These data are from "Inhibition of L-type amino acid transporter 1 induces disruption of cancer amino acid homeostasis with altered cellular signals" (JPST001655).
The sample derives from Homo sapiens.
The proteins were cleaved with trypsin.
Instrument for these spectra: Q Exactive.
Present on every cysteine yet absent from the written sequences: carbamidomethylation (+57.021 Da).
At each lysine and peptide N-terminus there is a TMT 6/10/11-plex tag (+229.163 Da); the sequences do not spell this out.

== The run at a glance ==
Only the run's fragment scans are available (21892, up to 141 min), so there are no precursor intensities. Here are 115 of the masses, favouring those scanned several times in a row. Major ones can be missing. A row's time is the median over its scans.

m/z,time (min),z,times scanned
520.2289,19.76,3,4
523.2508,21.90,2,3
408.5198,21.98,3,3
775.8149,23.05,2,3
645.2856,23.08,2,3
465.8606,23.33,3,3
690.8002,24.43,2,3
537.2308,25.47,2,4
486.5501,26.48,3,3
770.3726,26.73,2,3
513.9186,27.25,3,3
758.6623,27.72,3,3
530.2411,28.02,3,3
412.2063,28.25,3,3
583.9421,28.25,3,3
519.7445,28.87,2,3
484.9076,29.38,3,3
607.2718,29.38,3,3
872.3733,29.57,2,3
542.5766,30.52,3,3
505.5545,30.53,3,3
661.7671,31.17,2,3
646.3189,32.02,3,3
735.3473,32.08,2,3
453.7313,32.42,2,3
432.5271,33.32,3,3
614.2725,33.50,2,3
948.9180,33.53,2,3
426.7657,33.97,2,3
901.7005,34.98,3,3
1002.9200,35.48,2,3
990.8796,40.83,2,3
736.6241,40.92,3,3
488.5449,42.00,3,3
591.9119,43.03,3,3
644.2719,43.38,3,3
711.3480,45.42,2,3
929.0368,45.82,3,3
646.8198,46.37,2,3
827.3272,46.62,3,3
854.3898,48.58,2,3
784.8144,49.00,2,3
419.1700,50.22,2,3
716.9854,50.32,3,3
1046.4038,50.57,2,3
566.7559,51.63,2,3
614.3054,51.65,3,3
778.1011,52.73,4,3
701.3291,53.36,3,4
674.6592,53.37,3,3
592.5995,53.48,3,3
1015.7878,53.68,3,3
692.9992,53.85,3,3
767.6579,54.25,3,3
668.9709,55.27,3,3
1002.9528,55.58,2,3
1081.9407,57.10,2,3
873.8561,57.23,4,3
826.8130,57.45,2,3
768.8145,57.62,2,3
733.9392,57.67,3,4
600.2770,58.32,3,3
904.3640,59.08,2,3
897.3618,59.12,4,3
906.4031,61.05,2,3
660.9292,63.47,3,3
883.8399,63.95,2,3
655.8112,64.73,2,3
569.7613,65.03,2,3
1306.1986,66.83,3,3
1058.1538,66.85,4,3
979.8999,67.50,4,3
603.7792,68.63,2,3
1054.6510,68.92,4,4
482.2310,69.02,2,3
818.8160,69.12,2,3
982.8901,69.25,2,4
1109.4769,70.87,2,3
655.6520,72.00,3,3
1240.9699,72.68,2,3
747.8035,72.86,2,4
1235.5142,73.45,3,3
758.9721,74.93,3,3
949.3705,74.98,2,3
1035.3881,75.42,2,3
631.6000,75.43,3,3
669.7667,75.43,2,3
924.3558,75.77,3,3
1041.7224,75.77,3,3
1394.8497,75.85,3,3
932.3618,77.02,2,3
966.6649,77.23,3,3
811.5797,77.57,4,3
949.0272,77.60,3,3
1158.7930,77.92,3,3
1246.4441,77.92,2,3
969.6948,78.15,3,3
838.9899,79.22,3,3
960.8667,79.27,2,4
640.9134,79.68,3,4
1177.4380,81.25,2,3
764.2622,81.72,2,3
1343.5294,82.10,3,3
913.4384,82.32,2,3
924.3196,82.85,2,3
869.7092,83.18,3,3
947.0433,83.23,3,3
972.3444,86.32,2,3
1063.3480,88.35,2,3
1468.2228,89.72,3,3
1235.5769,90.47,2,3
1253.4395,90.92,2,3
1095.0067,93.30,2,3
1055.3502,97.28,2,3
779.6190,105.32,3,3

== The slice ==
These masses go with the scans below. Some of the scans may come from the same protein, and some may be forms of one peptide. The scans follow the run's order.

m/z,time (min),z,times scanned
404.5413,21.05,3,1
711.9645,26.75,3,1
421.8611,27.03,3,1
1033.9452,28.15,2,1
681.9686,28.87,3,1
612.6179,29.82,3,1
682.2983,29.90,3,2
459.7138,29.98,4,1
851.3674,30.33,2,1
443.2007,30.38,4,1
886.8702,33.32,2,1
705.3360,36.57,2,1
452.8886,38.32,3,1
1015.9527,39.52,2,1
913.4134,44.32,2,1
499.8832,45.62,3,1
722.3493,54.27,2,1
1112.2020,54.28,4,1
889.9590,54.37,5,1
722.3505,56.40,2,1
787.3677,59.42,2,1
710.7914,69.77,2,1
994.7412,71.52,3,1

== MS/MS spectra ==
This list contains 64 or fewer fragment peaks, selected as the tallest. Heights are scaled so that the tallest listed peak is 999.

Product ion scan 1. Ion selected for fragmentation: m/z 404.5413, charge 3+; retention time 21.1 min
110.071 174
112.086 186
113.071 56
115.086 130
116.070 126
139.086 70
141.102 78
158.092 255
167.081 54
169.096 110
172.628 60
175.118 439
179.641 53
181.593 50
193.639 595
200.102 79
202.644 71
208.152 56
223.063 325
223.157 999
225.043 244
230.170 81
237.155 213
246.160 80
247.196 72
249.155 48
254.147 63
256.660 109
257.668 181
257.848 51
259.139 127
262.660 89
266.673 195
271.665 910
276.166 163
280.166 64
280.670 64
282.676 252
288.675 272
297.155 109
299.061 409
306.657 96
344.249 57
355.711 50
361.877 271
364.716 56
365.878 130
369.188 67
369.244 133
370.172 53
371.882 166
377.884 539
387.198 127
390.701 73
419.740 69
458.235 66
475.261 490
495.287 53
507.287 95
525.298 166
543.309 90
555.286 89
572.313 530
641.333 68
Assignments:
mz,ion
271.665,b3-H3PO4²⁺
193.639,b1²⁺
572.313,y5
475.261,y4
175.118,y1
158.092,y1-NH3
237.155,b2²⁺
112.086,imm(R-NH3)
371.882,p-H3PO4³⁺
276.166,y2
387.198,y3-NH3
259.139,y2-NH3
297.155,internal-PAQ
555.286,y5-NH3
230.170,cleaved tag
419.740,b6-H3PO4²⁺
641.333,y6-H3PO4
458.235,y4-NH3
355.711,b5-H3PO4²⁺
Candidate: RSS[Phospho]PAQTR
How sure: 95%
Protein: FAS-associated factor 1 (FAF1, Q9UNN5) (or a close relative)

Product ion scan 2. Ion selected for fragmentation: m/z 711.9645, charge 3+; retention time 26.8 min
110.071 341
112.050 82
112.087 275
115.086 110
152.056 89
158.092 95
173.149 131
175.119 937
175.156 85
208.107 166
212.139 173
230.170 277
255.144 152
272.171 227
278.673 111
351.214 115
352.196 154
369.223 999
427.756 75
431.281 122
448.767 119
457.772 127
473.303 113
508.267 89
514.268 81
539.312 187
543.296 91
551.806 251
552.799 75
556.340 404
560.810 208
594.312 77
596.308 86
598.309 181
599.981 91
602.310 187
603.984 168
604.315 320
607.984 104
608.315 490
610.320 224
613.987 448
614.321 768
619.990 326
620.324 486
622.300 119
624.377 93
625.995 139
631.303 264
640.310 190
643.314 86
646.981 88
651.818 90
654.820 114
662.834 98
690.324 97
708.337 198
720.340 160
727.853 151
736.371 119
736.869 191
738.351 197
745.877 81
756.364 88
Assignments: -
Candidate: no reliable match

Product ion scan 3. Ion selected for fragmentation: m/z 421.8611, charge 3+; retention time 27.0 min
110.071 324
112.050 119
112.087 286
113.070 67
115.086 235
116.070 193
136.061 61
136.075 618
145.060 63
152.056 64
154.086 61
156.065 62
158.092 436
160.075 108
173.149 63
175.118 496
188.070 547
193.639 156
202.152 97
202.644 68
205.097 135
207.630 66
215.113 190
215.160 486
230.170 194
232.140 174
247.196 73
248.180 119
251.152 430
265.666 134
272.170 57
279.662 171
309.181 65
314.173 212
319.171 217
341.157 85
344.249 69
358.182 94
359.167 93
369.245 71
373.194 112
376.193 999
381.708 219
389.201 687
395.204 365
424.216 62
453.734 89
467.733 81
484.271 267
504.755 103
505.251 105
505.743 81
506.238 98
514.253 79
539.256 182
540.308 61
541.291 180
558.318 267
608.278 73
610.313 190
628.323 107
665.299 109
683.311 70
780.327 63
Assignments:
mz,ion
376.193,y4
389.201,p-H3PO4³⁺
136.075,imm(Y)
175.118,y1
158.092,y1-NH3
251.152,b2²⁺
112.087,imm(R-NH3)
484.271,b2-NH3
558.318,b3
319.171,y3
314.173,b4-H3PO4²⁺
230.170,cleaved tag
215.113,y2-NH3
539.256,y5
541.291,b3-NH3
232.140,y2
279.662,b3²⁺
193.639,b1²⁺
665.299,y7-H3PO4
358.182,y4-H2O
359.167,y4-NH3
467.733,b7-H3PO4²⁺
608.278,y6-H3PO4
780.327,y8-H3PO4
145.060,internal-GS
424.216,b6-H3PO4²⁺
540.308,b3-H2O
Candidate: RDGS[Phospho]YGSGR
How sure: 99%
Protein: Serine/arginine-rich splicing factor 4 (SRSF4, Q08170)

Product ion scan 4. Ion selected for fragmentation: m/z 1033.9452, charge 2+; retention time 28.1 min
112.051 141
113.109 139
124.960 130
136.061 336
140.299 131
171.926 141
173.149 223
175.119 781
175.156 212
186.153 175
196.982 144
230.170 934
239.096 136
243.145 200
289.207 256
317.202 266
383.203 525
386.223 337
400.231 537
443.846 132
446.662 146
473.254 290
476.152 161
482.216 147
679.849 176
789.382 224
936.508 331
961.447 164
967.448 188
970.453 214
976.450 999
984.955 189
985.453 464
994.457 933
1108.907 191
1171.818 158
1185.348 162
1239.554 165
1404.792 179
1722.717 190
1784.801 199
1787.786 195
Assignments: -
Candidate: none found

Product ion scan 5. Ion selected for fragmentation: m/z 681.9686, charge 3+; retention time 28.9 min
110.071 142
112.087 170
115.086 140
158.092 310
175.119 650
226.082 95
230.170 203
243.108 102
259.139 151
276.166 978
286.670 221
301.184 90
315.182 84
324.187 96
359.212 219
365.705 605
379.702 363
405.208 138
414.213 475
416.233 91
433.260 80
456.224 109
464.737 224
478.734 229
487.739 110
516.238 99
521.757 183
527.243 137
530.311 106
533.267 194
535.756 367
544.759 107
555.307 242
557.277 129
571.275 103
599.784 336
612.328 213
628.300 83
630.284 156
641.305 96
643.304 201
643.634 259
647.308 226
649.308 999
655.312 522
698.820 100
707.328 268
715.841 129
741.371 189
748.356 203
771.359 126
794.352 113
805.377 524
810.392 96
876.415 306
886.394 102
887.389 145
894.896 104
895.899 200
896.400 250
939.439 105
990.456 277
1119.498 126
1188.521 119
Assignments:
mz,ion
649.308,p-H3PO4³⁺
276.166,y2
175.119,y1
805.377,y7
414.213,b6-H3PO4²⁺
535.756,b8-H3PO4²⁺
379.702,b5²⁺
599.784,b10-H3PO4²⁺
158.092,y1-NH3
876.415,y8
990.456,y9
707.328,b12-H3PO4²⁺
555.307,b3-NH3
478.734,b7-H3PO4²⁺
647.308,y5
286.670,b3²⁺
359.212,b1
612.328,b4-NH3
748.356,y6
230.170,cleaved tag
533.267,y4
741.371,b5-NH3
112.087,imm(R-NH3)
630.284,y5-NH3
259.139,y2-NH3
405.208,y3
771.359,b13-H3PO4²⁺
1119.498,y10
1188.521,y11-H3PO4
794.352,y15-H3PO4²⁺
571.275,b9-H3PO4²⁺
243.108,internal-NQ
516.238,y4-NH3
416.233,b2
315.182,b4²⁺
Candidate: EGRGES[Phospho]ENAGTNQETR
How sure: 99%
Protein: Serine/arginine-rich splicing factor 4 (SRSF4, Q08170)

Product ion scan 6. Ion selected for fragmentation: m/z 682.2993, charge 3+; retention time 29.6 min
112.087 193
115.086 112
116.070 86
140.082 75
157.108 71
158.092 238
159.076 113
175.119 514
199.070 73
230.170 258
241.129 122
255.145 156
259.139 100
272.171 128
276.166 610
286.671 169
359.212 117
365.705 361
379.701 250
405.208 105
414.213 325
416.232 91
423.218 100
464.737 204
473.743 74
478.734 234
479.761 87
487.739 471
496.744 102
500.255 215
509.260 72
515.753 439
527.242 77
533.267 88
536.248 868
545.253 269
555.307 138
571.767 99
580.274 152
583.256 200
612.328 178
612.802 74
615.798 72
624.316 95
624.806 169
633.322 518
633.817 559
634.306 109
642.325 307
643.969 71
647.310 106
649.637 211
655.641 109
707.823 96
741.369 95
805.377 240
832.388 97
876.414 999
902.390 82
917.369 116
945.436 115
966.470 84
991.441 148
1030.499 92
Assignments:
mz,ion
876.414,y8
276.166,y2
175.119,y1
414.213,b6-H3PO4²⁺
230.170,cleaved tag
379.701,b5²⁺
805.377,y7
158.092,y1-NH3
478.734,b7-H3PO4²⁺
112.087,imm(R-NH3)
612.328,b4-NH3
286.671,b3²⁺
555.307,b3-NH3
359.212,b1
647.310,y5
405.208,y3
259.139,y2-NH3
741.369,b5-NH3
416.232,b2
533.267,y4
157.108,y1-H2O
Candidate: EGRGES[Phospho]ENAGTNQETR at M+1
How sure: 98%
Protein: Serine/arginine-rich splicing factor 4 (SRSF4, Q08170)

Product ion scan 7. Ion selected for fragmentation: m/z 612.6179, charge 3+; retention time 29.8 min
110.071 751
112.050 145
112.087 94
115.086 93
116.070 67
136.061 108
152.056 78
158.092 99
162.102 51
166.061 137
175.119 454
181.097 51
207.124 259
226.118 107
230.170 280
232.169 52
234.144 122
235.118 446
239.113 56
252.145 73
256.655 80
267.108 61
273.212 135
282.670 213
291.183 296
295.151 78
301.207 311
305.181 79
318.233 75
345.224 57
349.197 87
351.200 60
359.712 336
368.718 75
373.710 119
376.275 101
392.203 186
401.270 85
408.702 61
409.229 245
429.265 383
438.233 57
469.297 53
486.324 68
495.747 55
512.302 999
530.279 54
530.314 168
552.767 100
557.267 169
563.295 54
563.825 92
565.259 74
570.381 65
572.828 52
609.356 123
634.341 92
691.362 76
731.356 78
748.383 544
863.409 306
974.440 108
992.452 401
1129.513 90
Assignments:
mz,ion
512.302,b3-H3PO4
110.071,imm(H)
748.383,y7
175.119,y1
235.118,internal-PH
992.452,y9
429.265,b2
301.207,b1
863.409,y8
230.170,cleaved tag
207.124,internal-PH-CO
409.229,y3
392.203,y3-NH3
273.212,a1
609.356,b4-H3PO4
373.710,b5-H3PO4²⁺
974.440,y9-H2O
226.118,internal-PQ
552.767,b9-H3PO4²⁺
158.092,y1-NH3
112.087,imm(R-NH3)
634.341,y5
1129.513,y10
401.270,a2
295.151,y2-NH3
731.356,y7-NH3
691.362,y6
565.259,y10²⁺
267.108,internal-HE
438.233,b6-H3PO4²⁺
239.113,internal-HE-CO
495.747,b7-H3PO4²⁺
Candidate: AQT[Phospho]PHEDGGPQPHR
How sure: 99%
Protein: E3 ubiquitin-protein ligase TRIM56 (TRIM56, Q9BRZ2)

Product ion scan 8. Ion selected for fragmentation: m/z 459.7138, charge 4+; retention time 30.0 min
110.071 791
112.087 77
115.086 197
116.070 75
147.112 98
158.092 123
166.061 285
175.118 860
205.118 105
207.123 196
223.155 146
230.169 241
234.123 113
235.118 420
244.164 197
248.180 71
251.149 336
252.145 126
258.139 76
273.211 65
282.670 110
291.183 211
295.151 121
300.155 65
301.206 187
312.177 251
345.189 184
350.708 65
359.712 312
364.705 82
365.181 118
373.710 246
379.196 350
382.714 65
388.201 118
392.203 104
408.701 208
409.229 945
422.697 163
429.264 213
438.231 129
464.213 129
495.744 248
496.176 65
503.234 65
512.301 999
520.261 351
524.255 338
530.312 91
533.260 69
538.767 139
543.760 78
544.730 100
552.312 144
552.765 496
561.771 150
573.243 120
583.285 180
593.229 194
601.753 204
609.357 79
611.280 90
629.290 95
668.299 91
The same neutral mass as scan 7, at another charge and at about the same time. Shared peaks include scan 7's b1, b2, y1 and y3.
Assignments:
mz,ion
512.301,b3-H3PO4
409.229,y3
175.118,y1
110.071,imm(H)
552.765,b9-H3PO4²⁺
235.118,internal-PH
520.261,y4-NH3
524.255,b8-H3PO4²⁺
312.177,y2
495.744,b7-H3PO4²⁺
373.710,b5-H3PO4²⁺
230.169,cleaved tag
429.264,b2
601.753,b9²⁺
207.123,internal-PH-CO
593.229,internal-PHEDGG
301.206,b1
422.697,b5²⁺
438.231,b6-H3PO4²⁺
158.092,y1-NH3
295.151,y2-NH3
573.243,b8²⁺
205.118,y3²⁺
392.203,y3-NH3
544.730,b7²⁺
609.357,b4-H3PO4
112.087,imm(R-NH3)
273.211,a1
Candidate: AQT[Phospho]PHEDGGPQPHR
How sure: 99%
Protein: E3 ubiquitin-protein ligase TRIM56 (TRIM56, Q9BRZ2)

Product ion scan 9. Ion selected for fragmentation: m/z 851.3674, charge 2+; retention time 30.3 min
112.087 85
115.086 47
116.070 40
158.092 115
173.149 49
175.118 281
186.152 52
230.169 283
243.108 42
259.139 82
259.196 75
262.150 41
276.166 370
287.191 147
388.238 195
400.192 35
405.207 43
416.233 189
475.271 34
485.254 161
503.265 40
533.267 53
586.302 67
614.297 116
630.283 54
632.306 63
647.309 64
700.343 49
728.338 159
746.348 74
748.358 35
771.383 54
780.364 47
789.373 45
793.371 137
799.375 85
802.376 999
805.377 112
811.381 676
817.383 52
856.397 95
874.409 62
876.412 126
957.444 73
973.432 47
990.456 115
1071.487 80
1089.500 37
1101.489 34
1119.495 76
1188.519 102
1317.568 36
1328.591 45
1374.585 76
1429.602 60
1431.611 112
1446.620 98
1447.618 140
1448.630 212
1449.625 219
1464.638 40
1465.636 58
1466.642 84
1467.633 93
Relative to scan 5, this peptide measures about 342.16 Da lighter. Recurring here: scan 5's y3, y4, y5, y6, y7, y8, y9 and y10.
Assignments:
mz,ion
802.376,p-H3PO4²⁺
276.166,y2
230.169,cleaved tag
175.118,y1
388.238,a2
416.233,b2
485.254,b3-H3PO4
728.338,b5-H3PO4
287.191,b1
876.412,y8
614.297,b4-H3PO4
158.092,y1-NH3
990.456,y9
805.377,y7
1188.519,y11-H3PO4
856.397,b7-H3PO4
112.087,imm(R-NH3)
799.375,b6-H3PO4
259.139,y2-NH3
1071.487,b9-H3PO4
1119.495,y10
259.196,a1
957.444,b8-H3PO4
647.309,y5
630.283,y5-NH3
533.267,y4
973.432,y9-NH3
1328.591,b11-H3PO4
405.207,y3
243.108,internal-NQ
1317.568,y12-H3PO4
748.358,y6
1101.489,y10-H2O
Candidate: GES[Phospho]ENAGTNQETR
How sure: 99%
Protein: Serine/arginine-rich splicing factor 4 (SRSF4, Q08170)

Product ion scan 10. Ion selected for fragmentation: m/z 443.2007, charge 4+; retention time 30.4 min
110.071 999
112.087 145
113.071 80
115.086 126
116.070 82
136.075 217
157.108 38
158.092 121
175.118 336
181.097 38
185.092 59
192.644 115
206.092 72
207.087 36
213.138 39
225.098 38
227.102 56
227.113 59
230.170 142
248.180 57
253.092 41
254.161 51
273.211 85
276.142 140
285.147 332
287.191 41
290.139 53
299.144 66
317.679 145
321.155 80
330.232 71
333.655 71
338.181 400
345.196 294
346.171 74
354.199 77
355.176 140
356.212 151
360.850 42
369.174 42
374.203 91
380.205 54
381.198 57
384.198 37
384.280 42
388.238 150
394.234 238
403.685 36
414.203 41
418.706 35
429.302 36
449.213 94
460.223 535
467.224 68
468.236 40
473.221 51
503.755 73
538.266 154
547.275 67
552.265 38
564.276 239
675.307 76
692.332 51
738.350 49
Assignments:
mz,ion
110.071,imm(H)
460.223,b2
338.181,y2
175.118,y1
345.196,b1
564.276,y4
136.075,imm(Y)
538.266,y9-H3PO4²⁺
112.087,imm(R-NH3)
230.170,cleaved tag
158.092,y1-NH3
449.213,y3-H2O
321.155,y2-NH3
675.307,y5-NH3
503.755,y8²⁺
333.655,b4-H3PO4²⁺
467.224,y3
299.144,b3²⁺
227.102,internal-PE
290.139,b3-H2O²⁺
692.332,y5
369.174,b5-H3PO4²⁺
253.092,internal-DH
468.236,y7²⁺
157.108,y1-H2O
225.098,internal-DH-CO
418.706,p-H3PO4⁴⁺
Candidate: DDHS[Phospho]ASRQPEYR
How sure: 99%
Protein: Periphilin-1 (PPHLN1, Q8NEY8)

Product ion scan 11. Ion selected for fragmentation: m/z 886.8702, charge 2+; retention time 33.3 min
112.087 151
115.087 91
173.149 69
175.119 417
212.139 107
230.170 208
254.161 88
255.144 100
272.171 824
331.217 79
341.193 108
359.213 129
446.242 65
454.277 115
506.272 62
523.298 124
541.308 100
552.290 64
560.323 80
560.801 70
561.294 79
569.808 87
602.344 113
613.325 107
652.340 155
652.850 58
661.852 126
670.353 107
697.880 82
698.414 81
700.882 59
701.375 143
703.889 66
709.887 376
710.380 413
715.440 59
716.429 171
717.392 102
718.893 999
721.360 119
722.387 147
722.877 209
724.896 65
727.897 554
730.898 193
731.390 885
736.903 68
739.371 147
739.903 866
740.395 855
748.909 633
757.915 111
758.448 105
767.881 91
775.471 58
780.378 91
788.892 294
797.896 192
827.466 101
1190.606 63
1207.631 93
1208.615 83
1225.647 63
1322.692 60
Assignments:
mz,ion
272.171,y2
175.119,y1
230.170,cleaved tag
112.087,imm(R-NH3)
359.213,b1
454.277,y4-H3PO4
602.344,b3
341.193,y3-H3PO4
758.448,b4
827.466,b5-H3PO4
255.144,y2-NH3
254.161,y2-H2O
331.217,a1
446.242,b2
Candidate: ESRRS[Phospho]ES[Phospho]LS[Phospho]PR
How sure: 85%
Not ruled out: ES[Phospho]RRS[Phospho]ESLS[Phospho]PR (confidence 10%)
Protein: Protein SCAF11 (SCAF11, Q99590)

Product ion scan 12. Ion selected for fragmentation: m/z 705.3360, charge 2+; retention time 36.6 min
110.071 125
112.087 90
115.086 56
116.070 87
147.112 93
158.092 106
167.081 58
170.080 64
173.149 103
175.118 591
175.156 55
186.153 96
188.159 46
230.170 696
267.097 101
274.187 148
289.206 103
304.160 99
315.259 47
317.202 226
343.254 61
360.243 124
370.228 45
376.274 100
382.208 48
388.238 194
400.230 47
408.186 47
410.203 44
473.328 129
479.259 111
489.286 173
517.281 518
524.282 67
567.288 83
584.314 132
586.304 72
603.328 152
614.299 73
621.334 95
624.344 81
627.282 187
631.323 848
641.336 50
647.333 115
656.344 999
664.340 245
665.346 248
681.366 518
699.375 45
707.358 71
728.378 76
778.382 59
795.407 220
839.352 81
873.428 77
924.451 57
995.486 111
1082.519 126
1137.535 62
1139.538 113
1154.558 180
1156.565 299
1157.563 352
Assignments:
mz,ion
656.344,p-H3PO4²⁺
631.323,b4
230.170,cleaved tag
175.118,y1
517.281,b3
681.366,y7-H3PO4
317.202,b1
795.407,y8-H3PO4
388.238,b2
489.286,a3
603.328,a4
274.187,y2
584.314,y6-H3PO4
360.243,a2
995.486,y10-H3PO4
158.092,y1-NH3
289.206,a1
112.087,imm(R-NH3)
728.378,b5
614.299,b4-NH3
924.451,y9-H3PO4
400.230,y4-H3PO4
370.228,b2-H2O
Candidate: SAENPPSGS[Phospho]VR
How sure: 90%
Not ruled out: SAENPPS[Phospho]GSVR (confidence 10%)
Protein: Mortality factor 4-like protein 2 (MORF4L2, Q15014)

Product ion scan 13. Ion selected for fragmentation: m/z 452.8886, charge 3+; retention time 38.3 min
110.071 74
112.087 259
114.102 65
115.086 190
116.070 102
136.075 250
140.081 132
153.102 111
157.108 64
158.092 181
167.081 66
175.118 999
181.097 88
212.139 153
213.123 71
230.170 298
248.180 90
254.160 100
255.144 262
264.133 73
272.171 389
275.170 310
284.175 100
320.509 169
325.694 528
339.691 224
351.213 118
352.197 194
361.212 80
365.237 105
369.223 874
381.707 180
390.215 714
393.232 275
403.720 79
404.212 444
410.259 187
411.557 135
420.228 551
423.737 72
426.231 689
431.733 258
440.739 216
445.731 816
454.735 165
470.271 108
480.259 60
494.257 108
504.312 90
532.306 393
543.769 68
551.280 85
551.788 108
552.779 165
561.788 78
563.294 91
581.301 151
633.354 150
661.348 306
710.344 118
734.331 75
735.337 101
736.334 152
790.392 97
Assignments:
mz,ion
175.118,y1
369.223,y3
445.731,b5-H3PO4²⁺
420.228,p-H3PO4³⁺
404.212,b4²⁺
532.306,b2-NH3
272.171,y2
275.170,b2²⁺
661.348,b3-NH3
230.170,cleaved tag
393.232,b1
255.144,y2-NH3
112.087,imm(R-NH3)
136.075,imm(Y)
339.691,b3²⁺
352.197,y3-NH3
158.092,y1-NH3
581.301,y5-H3PO4
710.344,y6-H3PO4
351.213,y3-H2O
494.257,b6-H3PO4²⁺
365.237,a1
254.160,y2-H2O
790.392,b4-NH3
157.108,y1-H2O
Candidate: YREET[Phospho]PPR
How sure: 99%
Protein: Histone-lysine N-methyltransferase SETDB2 (SETDB2, Q96T68)

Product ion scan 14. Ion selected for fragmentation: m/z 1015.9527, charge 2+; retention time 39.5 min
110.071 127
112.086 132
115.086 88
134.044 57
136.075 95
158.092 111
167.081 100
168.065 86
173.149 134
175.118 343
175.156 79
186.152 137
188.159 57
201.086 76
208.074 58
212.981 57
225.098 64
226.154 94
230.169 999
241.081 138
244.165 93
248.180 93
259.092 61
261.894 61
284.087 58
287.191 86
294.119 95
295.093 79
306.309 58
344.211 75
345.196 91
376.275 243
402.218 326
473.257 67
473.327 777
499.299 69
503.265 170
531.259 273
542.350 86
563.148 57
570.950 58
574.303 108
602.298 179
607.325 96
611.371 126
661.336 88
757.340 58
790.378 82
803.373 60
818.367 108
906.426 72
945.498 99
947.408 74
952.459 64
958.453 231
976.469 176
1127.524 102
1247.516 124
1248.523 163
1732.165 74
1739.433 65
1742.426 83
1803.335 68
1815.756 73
Assignments:
mz,ion
230.169,cleaved tag
473.327,y2
402.218,b2
531.259,b3
376.275,y1
602.298,b4
503.265,a3
1248.523,b10+i
1247.516,b10
574.303,a4
818.367,b6
542.350,y3-H2O
287.191,b1
790.378,a6
947.408,b7
Candidate: GDEASEEGQN[Deamidated]GS[Phospho]SPK
How sure: 75%
Not ruled out: GDEASEEGQNGSS[Phospho]PK at M+1 (confidence 5%)
Protein: Alpha-adducin (ADD1, P35611), if the peptide is right

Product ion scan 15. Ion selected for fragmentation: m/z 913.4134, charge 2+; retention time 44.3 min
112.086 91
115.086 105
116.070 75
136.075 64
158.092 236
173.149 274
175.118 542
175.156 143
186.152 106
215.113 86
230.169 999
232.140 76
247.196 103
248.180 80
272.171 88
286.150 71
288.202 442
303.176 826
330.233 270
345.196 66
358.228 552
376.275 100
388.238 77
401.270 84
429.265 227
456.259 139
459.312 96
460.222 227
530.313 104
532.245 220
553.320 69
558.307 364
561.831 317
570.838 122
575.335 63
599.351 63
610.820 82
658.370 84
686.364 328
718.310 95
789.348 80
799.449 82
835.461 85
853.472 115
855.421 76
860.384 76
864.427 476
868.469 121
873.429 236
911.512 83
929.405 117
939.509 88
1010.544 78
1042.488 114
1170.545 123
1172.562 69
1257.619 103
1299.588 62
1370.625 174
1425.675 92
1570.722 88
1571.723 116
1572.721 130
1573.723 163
Assignments:
mz,ion
230.169,cleaved tag
303.176,y3
358.228,b1
175.118,y1
864.427,p-H3PO4²⁺
558.307,b3
686.364,b4
330.233,a1
158.092,y1-NH3
429.265,b2
532.245,y6
1370.625,y15-H3PO4
1170.545,y13-H3PO4
868.469,b6-H3PO4
929.405,y11-H3PO4
1042.488,y12-H3PO4
530.313,a3
718.310,y8
1425.675,b13-H3PO4
112.086,imm(R-NH3)
939.509,b7-H3PO4
215.113,y2-NH3
401.270,a2
658.370,a4
799.449,b5
789.348,y9
1010.544,b8-H3PO4
232.140,y2
860.384,y10
286.150,y3-NH3
1299.588,y14-H3PO4
Candidate: QAEQLS[Phospho]AAGEGGDAGR
How sure: 99%
Protein: RNA-binding protein PNO1 (PNO1, Q9NRX1)

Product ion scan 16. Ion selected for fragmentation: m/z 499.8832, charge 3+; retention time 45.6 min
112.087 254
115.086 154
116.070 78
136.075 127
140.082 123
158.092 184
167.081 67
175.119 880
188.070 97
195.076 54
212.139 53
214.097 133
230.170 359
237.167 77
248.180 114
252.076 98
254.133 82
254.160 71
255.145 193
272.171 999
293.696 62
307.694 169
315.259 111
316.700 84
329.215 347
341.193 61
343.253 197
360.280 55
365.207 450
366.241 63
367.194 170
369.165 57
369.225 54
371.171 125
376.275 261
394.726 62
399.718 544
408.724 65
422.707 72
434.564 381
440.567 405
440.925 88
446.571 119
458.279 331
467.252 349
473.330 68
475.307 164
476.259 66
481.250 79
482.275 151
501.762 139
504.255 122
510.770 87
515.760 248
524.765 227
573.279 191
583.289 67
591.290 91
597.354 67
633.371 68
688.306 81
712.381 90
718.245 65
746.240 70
Assignments:
mz,ion
272.171,y2
175.119,y1
399.718,b5-H3PO4²⁺
365.207,b4²⁺
230.170,cleaved tag
458.279,b2
112.087,imm(R-NH3)
343.253,b1
255.145,y2-NH3
158.092,y1-NH3
307.694,b3²⁺
136.075,imm(Y)
504.255,y4-H3PO4
315.259,a1
712.381,b4-NH3
481.250,b6-H3PO4²⁺
254.160,y2-H2O
597.354,b3-NH3
341.193,y3-H3PO4
Candidate: IDRDS[Phospho]YS[Phospho]PR
How sure: 99%
Protein: Protein SCAF11 (SCAF11, Q99590)

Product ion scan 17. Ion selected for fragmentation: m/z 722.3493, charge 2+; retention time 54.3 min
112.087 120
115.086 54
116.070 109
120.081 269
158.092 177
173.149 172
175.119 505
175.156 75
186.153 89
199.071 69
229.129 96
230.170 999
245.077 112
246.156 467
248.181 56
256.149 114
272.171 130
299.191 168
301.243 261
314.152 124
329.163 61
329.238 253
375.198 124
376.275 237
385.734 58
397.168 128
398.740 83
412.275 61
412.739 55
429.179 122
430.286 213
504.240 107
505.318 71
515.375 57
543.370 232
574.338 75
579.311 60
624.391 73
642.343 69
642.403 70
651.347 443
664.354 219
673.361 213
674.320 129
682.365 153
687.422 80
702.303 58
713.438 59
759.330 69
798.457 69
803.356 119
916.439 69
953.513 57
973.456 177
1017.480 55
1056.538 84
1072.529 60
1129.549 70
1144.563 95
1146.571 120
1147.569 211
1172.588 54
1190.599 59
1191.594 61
Assignments:
mz,ion
230.170,cleaved tag
175.119,y1
246.156,y2
301.243,a1
329.238,b1
543.370,b3
673.361,p-H3PO4²⁺
430.286,b2
158.092,y1-NH3
375.198,y3
112.087,imm(R-NH3)
803.356,y7-H3PO4
504.240,y4
229.129,y2-NH3
916.439,y8-H3PO4
412.275,b2-H2O
713.438,b5-H3PO4
702.303,y6-H3PO4
515.375,a3
1017.480,y9-H3PO4
Candidate: VTLTS[Phospho]EEEAR
How sure: 95%
Not ruled out: VTLT[Phospho]SEEEAR (confidence 5%)
Protein: L-lactate dehydrogenase A chain (LDHA, P00338)

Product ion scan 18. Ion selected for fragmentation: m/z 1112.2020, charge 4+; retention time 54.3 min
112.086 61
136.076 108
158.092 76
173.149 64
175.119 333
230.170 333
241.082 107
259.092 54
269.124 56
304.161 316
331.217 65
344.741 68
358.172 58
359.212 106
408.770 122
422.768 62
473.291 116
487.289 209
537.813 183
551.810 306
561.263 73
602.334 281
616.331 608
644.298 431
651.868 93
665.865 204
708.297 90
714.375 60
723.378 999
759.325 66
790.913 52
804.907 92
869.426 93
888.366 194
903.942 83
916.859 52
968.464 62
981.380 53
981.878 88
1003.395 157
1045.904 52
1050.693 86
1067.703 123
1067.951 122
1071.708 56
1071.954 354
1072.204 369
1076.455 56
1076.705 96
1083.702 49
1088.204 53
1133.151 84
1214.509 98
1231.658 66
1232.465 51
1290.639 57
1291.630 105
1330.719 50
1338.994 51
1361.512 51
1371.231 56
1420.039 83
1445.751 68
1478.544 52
Assignments:
mz,ion
723.378,b8²⁺
616.331,b6²⁺
644.298,y5-CH4SO
230.170,cleaved tag
175.119,y1
304.161,y2
551.810,b5²⁺
487.289,b4²⁺
665.865,b7²⁺
888.366,y7-CH4SO
1003.395,y8-CH4SO
136.076,imm(Y)
241.082,internal-EE-H2O
359.212,b1
869.426,b10²⁺
804.907,b9²⁺
708.297,y5
903.942,b11-H3PO4²⁺
158.092,y1-NH3
561.263,y4
1445.751,b8
1231.658,b6
759.325,y6-CH4SO
331.217,a1
422.768,b3²⁺
968.464,b12-H3PO4²⁺
112.086,imm(R-NH3)
714.375,b8-H2O²⁺
259.092,internal-EE
1361.512,y11-CH4SO
1232.465,y10-CH4SO
1330.719,b7
Candidate: EKQEEEVDYES[Phospho]EEEEEREGEENDDEDM[Oxidation]QEER
How sure: 95%
Protein: DNA-directed RNA polymerase I subunit RPA1 (POLR1A, O95602)

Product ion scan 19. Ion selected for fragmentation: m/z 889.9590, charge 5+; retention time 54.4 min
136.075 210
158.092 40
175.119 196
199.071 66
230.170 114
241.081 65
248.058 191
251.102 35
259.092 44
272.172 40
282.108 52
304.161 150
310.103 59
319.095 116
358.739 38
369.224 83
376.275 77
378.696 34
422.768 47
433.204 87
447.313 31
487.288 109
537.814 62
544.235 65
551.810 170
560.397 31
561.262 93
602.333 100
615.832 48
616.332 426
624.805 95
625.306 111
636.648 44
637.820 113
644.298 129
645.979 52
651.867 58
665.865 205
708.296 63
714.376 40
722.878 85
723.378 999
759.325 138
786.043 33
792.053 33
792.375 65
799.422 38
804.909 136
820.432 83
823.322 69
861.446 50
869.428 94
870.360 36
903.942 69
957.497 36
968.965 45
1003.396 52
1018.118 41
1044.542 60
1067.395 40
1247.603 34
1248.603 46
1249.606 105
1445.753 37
Same neutral mass as scan 18, at another charge and at about the same time. Recurring here: scan 18's b8, b8²⁺, b9²⁺, b10²⁺, y1, y2, y4 and y5.
Assignments:
mz,ion
723.378,b8²⁺
616.332,b6²⁺
136.075,imm(Y)
665.865,b7²⁺
175.119,y1
551.810,b5²⁺
304.161,y2
759.325,y6-CH4SO
804.909,b9²⁺
644.298,y5-CH4SO
230.170,cleaved tag
487.288,b4²⁺
869.428,b10²⁺
561.262,y4
433.204,y3
903.942,b11-H3PO4²⁺
823.322,y6
544.235,y4-NH3
241.081,internal-EE-H2O
708.296,y5
1003.396,y8-CH4SO
422.768,b3²⁺
259.092,internal-EE
1067.395,y8
158.092,y1-NH3
714.376,b8-H2O²⁺
358.739,b2²⁺
1445.753,b8
870.360,p-H3PO4⁵⁺
Candidate: EKQEEEVDYES[Phospho]EEEEEREGEENDDEDM[Oxidation]QEER
How sure: 98%
Protein: DNA-directed RNA polymerase I subunit RPA1 (POLR1A, O95602)

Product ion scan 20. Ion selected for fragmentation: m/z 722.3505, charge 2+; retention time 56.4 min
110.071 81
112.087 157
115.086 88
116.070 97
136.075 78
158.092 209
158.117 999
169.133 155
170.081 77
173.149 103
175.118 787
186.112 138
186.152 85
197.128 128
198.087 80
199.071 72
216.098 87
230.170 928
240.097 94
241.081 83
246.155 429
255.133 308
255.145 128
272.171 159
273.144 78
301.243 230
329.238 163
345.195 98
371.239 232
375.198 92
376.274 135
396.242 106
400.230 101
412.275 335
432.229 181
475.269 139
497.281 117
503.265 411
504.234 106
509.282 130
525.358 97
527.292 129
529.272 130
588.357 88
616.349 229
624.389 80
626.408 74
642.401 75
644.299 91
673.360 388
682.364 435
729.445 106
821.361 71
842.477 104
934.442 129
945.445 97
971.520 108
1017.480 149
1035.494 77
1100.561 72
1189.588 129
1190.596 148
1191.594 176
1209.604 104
Same precursor as scan 17, but 2 min later. A modification may sit on another residue here, which would move the fragments between the two sites. The peaks in common include that scan's b1, y1, y2 and y3.
Assignments:
mz,ion
230.170,cleaved tag
175.118,y1
246.155,y2
673.360,p-H3PO4²⁺
412.275,b2-H3PO4
301.243,a1
158.092,y1-NH3
329.238,b1
112.087,imm(R-NH3)
1017.480,y9-H3PO4
934.442,y8
971.520,b7-H3PO4
842.477,b6-H3PO4
525.358,b3-H3PO4
375.198,y3
626.408,b4-H3PO4
1100.561,b8-H3PO4
821.361,y7
Candidate: VT[Phospho]LTSEEEAR
How sure: 99%
Protein: L-lactate dehydrogenase A chain (LDHA, P00338)

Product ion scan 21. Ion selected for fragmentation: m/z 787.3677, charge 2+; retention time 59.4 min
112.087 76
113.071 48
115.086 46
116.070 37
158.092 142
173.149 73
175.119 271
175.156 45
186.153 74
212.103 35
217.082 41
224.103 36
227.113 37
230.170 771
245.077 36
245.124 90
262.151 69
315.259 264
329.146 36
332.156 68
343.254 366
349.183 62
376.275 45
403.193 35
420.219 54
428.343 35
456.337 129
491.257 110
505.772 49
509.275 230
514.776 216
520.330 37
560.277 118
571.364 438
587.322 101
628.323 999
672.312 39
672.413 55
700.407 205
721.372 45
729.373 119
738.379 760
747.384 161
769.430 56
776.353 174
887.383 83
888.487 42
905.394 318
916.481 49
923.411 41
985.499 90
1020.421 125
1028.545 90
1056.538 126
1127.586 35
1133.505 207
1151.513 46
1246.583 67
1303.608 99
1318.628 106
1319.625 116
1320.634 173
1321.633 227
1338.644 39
Assignments:
mz,ion
230.170,cleaved tag
738.379,p-H3PO4²⁺
571.364,b3
343.254,b1
905.394,y9-H3PO4
175.119,y1
315.259,a1
1133.505,y11-H3PO4
700.407,b4
776.353,y8-H3PO4
158.092,y1-NH3
456.337,b2
1056.538,b8-H3PO4
1020.421,y10-H3PO4
560.277,y6-H3PO4
491.257,y5
985.499,b7-H3PO4
245.124,y2-NH3
112.087,imm(R-NH3)
262.151,y2
332.156,y3-NH3
349.183,y3
769.430,b5-H2O
672.413,a4
420.219,y4
916.481,b6
888.487,a6
217.082,internal-ES
245.077,internal-DE
428.343,a2
1127.586,b9-H3PO4
403.193,y4-NH3
Candidate: LLDESES[Phospho]AASSR
How sure: 99%
Protein: Mesoderm induction early response protein 1 (MIER1, Q8N108)

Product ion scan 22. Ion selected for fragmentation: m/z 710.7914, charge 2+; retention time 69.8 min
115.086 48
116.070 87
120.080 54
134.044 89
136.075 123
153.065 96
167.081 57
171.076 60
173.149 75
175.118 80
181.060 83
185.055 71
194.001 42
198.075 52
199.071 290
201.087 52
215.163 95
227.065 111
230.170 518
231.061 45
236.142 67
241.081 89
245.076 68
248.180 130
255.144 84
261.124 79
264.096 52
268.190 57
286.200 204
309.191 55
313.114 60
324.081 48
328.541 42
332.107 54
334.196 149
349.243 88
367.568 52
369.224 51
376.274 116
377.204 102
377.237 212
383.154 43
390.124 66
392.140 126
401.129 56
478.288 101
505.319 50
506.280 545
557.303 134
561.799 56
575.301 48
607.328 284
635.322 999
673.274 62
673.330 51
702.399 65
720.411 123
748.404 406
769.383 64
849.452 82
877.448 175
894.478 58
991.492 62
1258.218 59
Assignments:
mz,ion
635.322,b3
506.280,b2
230.170,cleaved tag
748.404,b4
607.328,a3
377.237,b1
877.448,b5
720.411,a4
478.288,a2
134.044,y1
349.243,a1
849.452,a5
991.492,b6
120.080,imm(F)
332.107,y3-H3PO4
231.061,y2-H2O
Candidate: FEELENT[Phospho]DD
How sure: 99%
Protein: Mesoderm induction early response protein 1 (MIER1, Q8N108)

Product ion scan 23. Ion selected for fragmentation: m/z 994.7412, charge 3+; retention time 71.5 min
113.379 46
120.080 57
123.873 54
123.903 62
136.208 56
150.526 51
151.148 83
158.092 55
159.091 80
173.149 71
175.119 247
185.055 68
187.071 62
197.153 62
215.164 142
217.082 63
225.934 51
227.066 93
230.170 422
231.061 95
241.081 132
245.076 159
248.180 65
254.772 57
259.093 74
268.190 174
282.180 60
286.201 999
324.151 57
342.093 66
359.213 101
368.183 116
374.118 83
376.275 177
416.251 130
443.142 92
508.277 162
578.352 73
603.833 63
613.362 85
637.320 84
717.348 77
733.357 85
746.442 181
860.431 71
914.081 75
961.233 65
Assignments: -
Candidate: no confident match

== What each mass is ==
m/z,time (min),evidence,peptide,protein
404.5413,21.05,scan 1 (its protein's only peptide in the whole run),RSS[Phospho]PAQTR,FAF1 (or a close relative) (rests on one peptide)
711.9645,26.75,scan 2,unlabelled,-
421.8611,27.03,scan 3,RDGS[Phospho]YGSGR,SRSF4
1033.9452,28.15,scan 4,unlabelled,-
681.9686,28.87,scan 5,EGRGES[Phospho]ENAGTNQETR,SRSF4
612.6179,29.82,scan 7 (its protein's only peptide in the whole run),AQT[Phospho]PHEDGGPQPHR,TRIM56 (rests on one peptide)
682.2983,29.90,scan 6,EGRGES[Phospho]ENAGTNQETR at M+1,SRSF4
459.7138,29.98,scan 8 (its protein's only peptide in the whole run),AQT[Phospho]PHEDGGPQPHR,TRIM56 (rests on one peptide)
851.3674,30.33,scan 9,GES[Phospho]ENAGTNQETR,SRSF4
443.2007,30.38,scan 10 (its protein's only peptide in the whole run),DDHS[Phospho]ASRQPEYR,PPHLN1 (rests on one peptide)
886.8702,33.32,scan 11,ESRRS[Phospho]ES[Phospho]LS[Phospho]PR (site uncertain),SCAF11
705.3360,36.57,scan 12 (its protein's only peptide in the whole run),SAENPPSGS[Phospho]VR (site uncertain),MORF4L2 (rests on one peptide)
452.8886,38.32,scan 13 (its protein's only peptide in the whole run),YREET[Phospho]PPR,SETDB2 (rests on one peptide)
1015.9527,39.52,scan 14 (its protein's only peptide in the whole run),GDEASEEGQN[Deamidated]GS[Phospho]SPK (uncertain),"ADD1, if the peptide is right (rests on one peptide)"
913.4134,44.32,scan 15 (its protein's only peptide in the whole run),QAEQLS[Phospho]AAGEGGDAGR,PNO1 (rests on one peptide)
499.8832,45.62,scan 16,IDRDS[Phospho]YS[Phospho]PR,SCAF11
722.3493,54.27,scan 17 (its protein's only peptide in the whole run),VTLTS[Phospho]EEEAR (site uncertain),LDHA (rests on one peptide)
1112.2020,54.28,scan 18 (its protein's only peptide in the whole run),EKQEEEVDYES[Phospho]EEEEEREGEENDDEDM[Oxidation]QEER,POLR1A (rests on one peptide)
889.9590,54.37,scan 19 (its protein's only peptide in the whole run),EKQEEEVDYES[Phospho]EEEEEREGEENDDEDM[Oxidation]QEER,POLR1A (rests on one peptide)
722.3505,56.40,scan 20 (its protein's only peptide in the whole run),VT[Phospho]LTSEEEAR,LDHA (rests on one peptide)
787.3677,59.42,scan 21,LLDESES[Phospho]AASSR,MIER1
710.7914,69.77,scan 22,FEELENT[Phospho]DD,MIER1
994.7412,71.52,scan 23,unlabelled,-

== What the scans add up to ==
- Scans 3, 5, 6 and 9: 3 peptides of Serine/arginine-rich splicing factor 4 (SRSF4, Q08170). These scans cover residues 75-83 and 426-441 of its 494 residues.
- Scans 11 and 16: 2 peptides of Protein SCAF11 (SCAF11, Q99590). These scans cover residues 874-884 and 957-965 of its 1463 residues.
- Scans 21 and 22: 2 peptides of Mesoderm induction early response protein 1 (MIER1, Q8N108). These scans cover residues 363-374 and 504-512 of its 512 residues.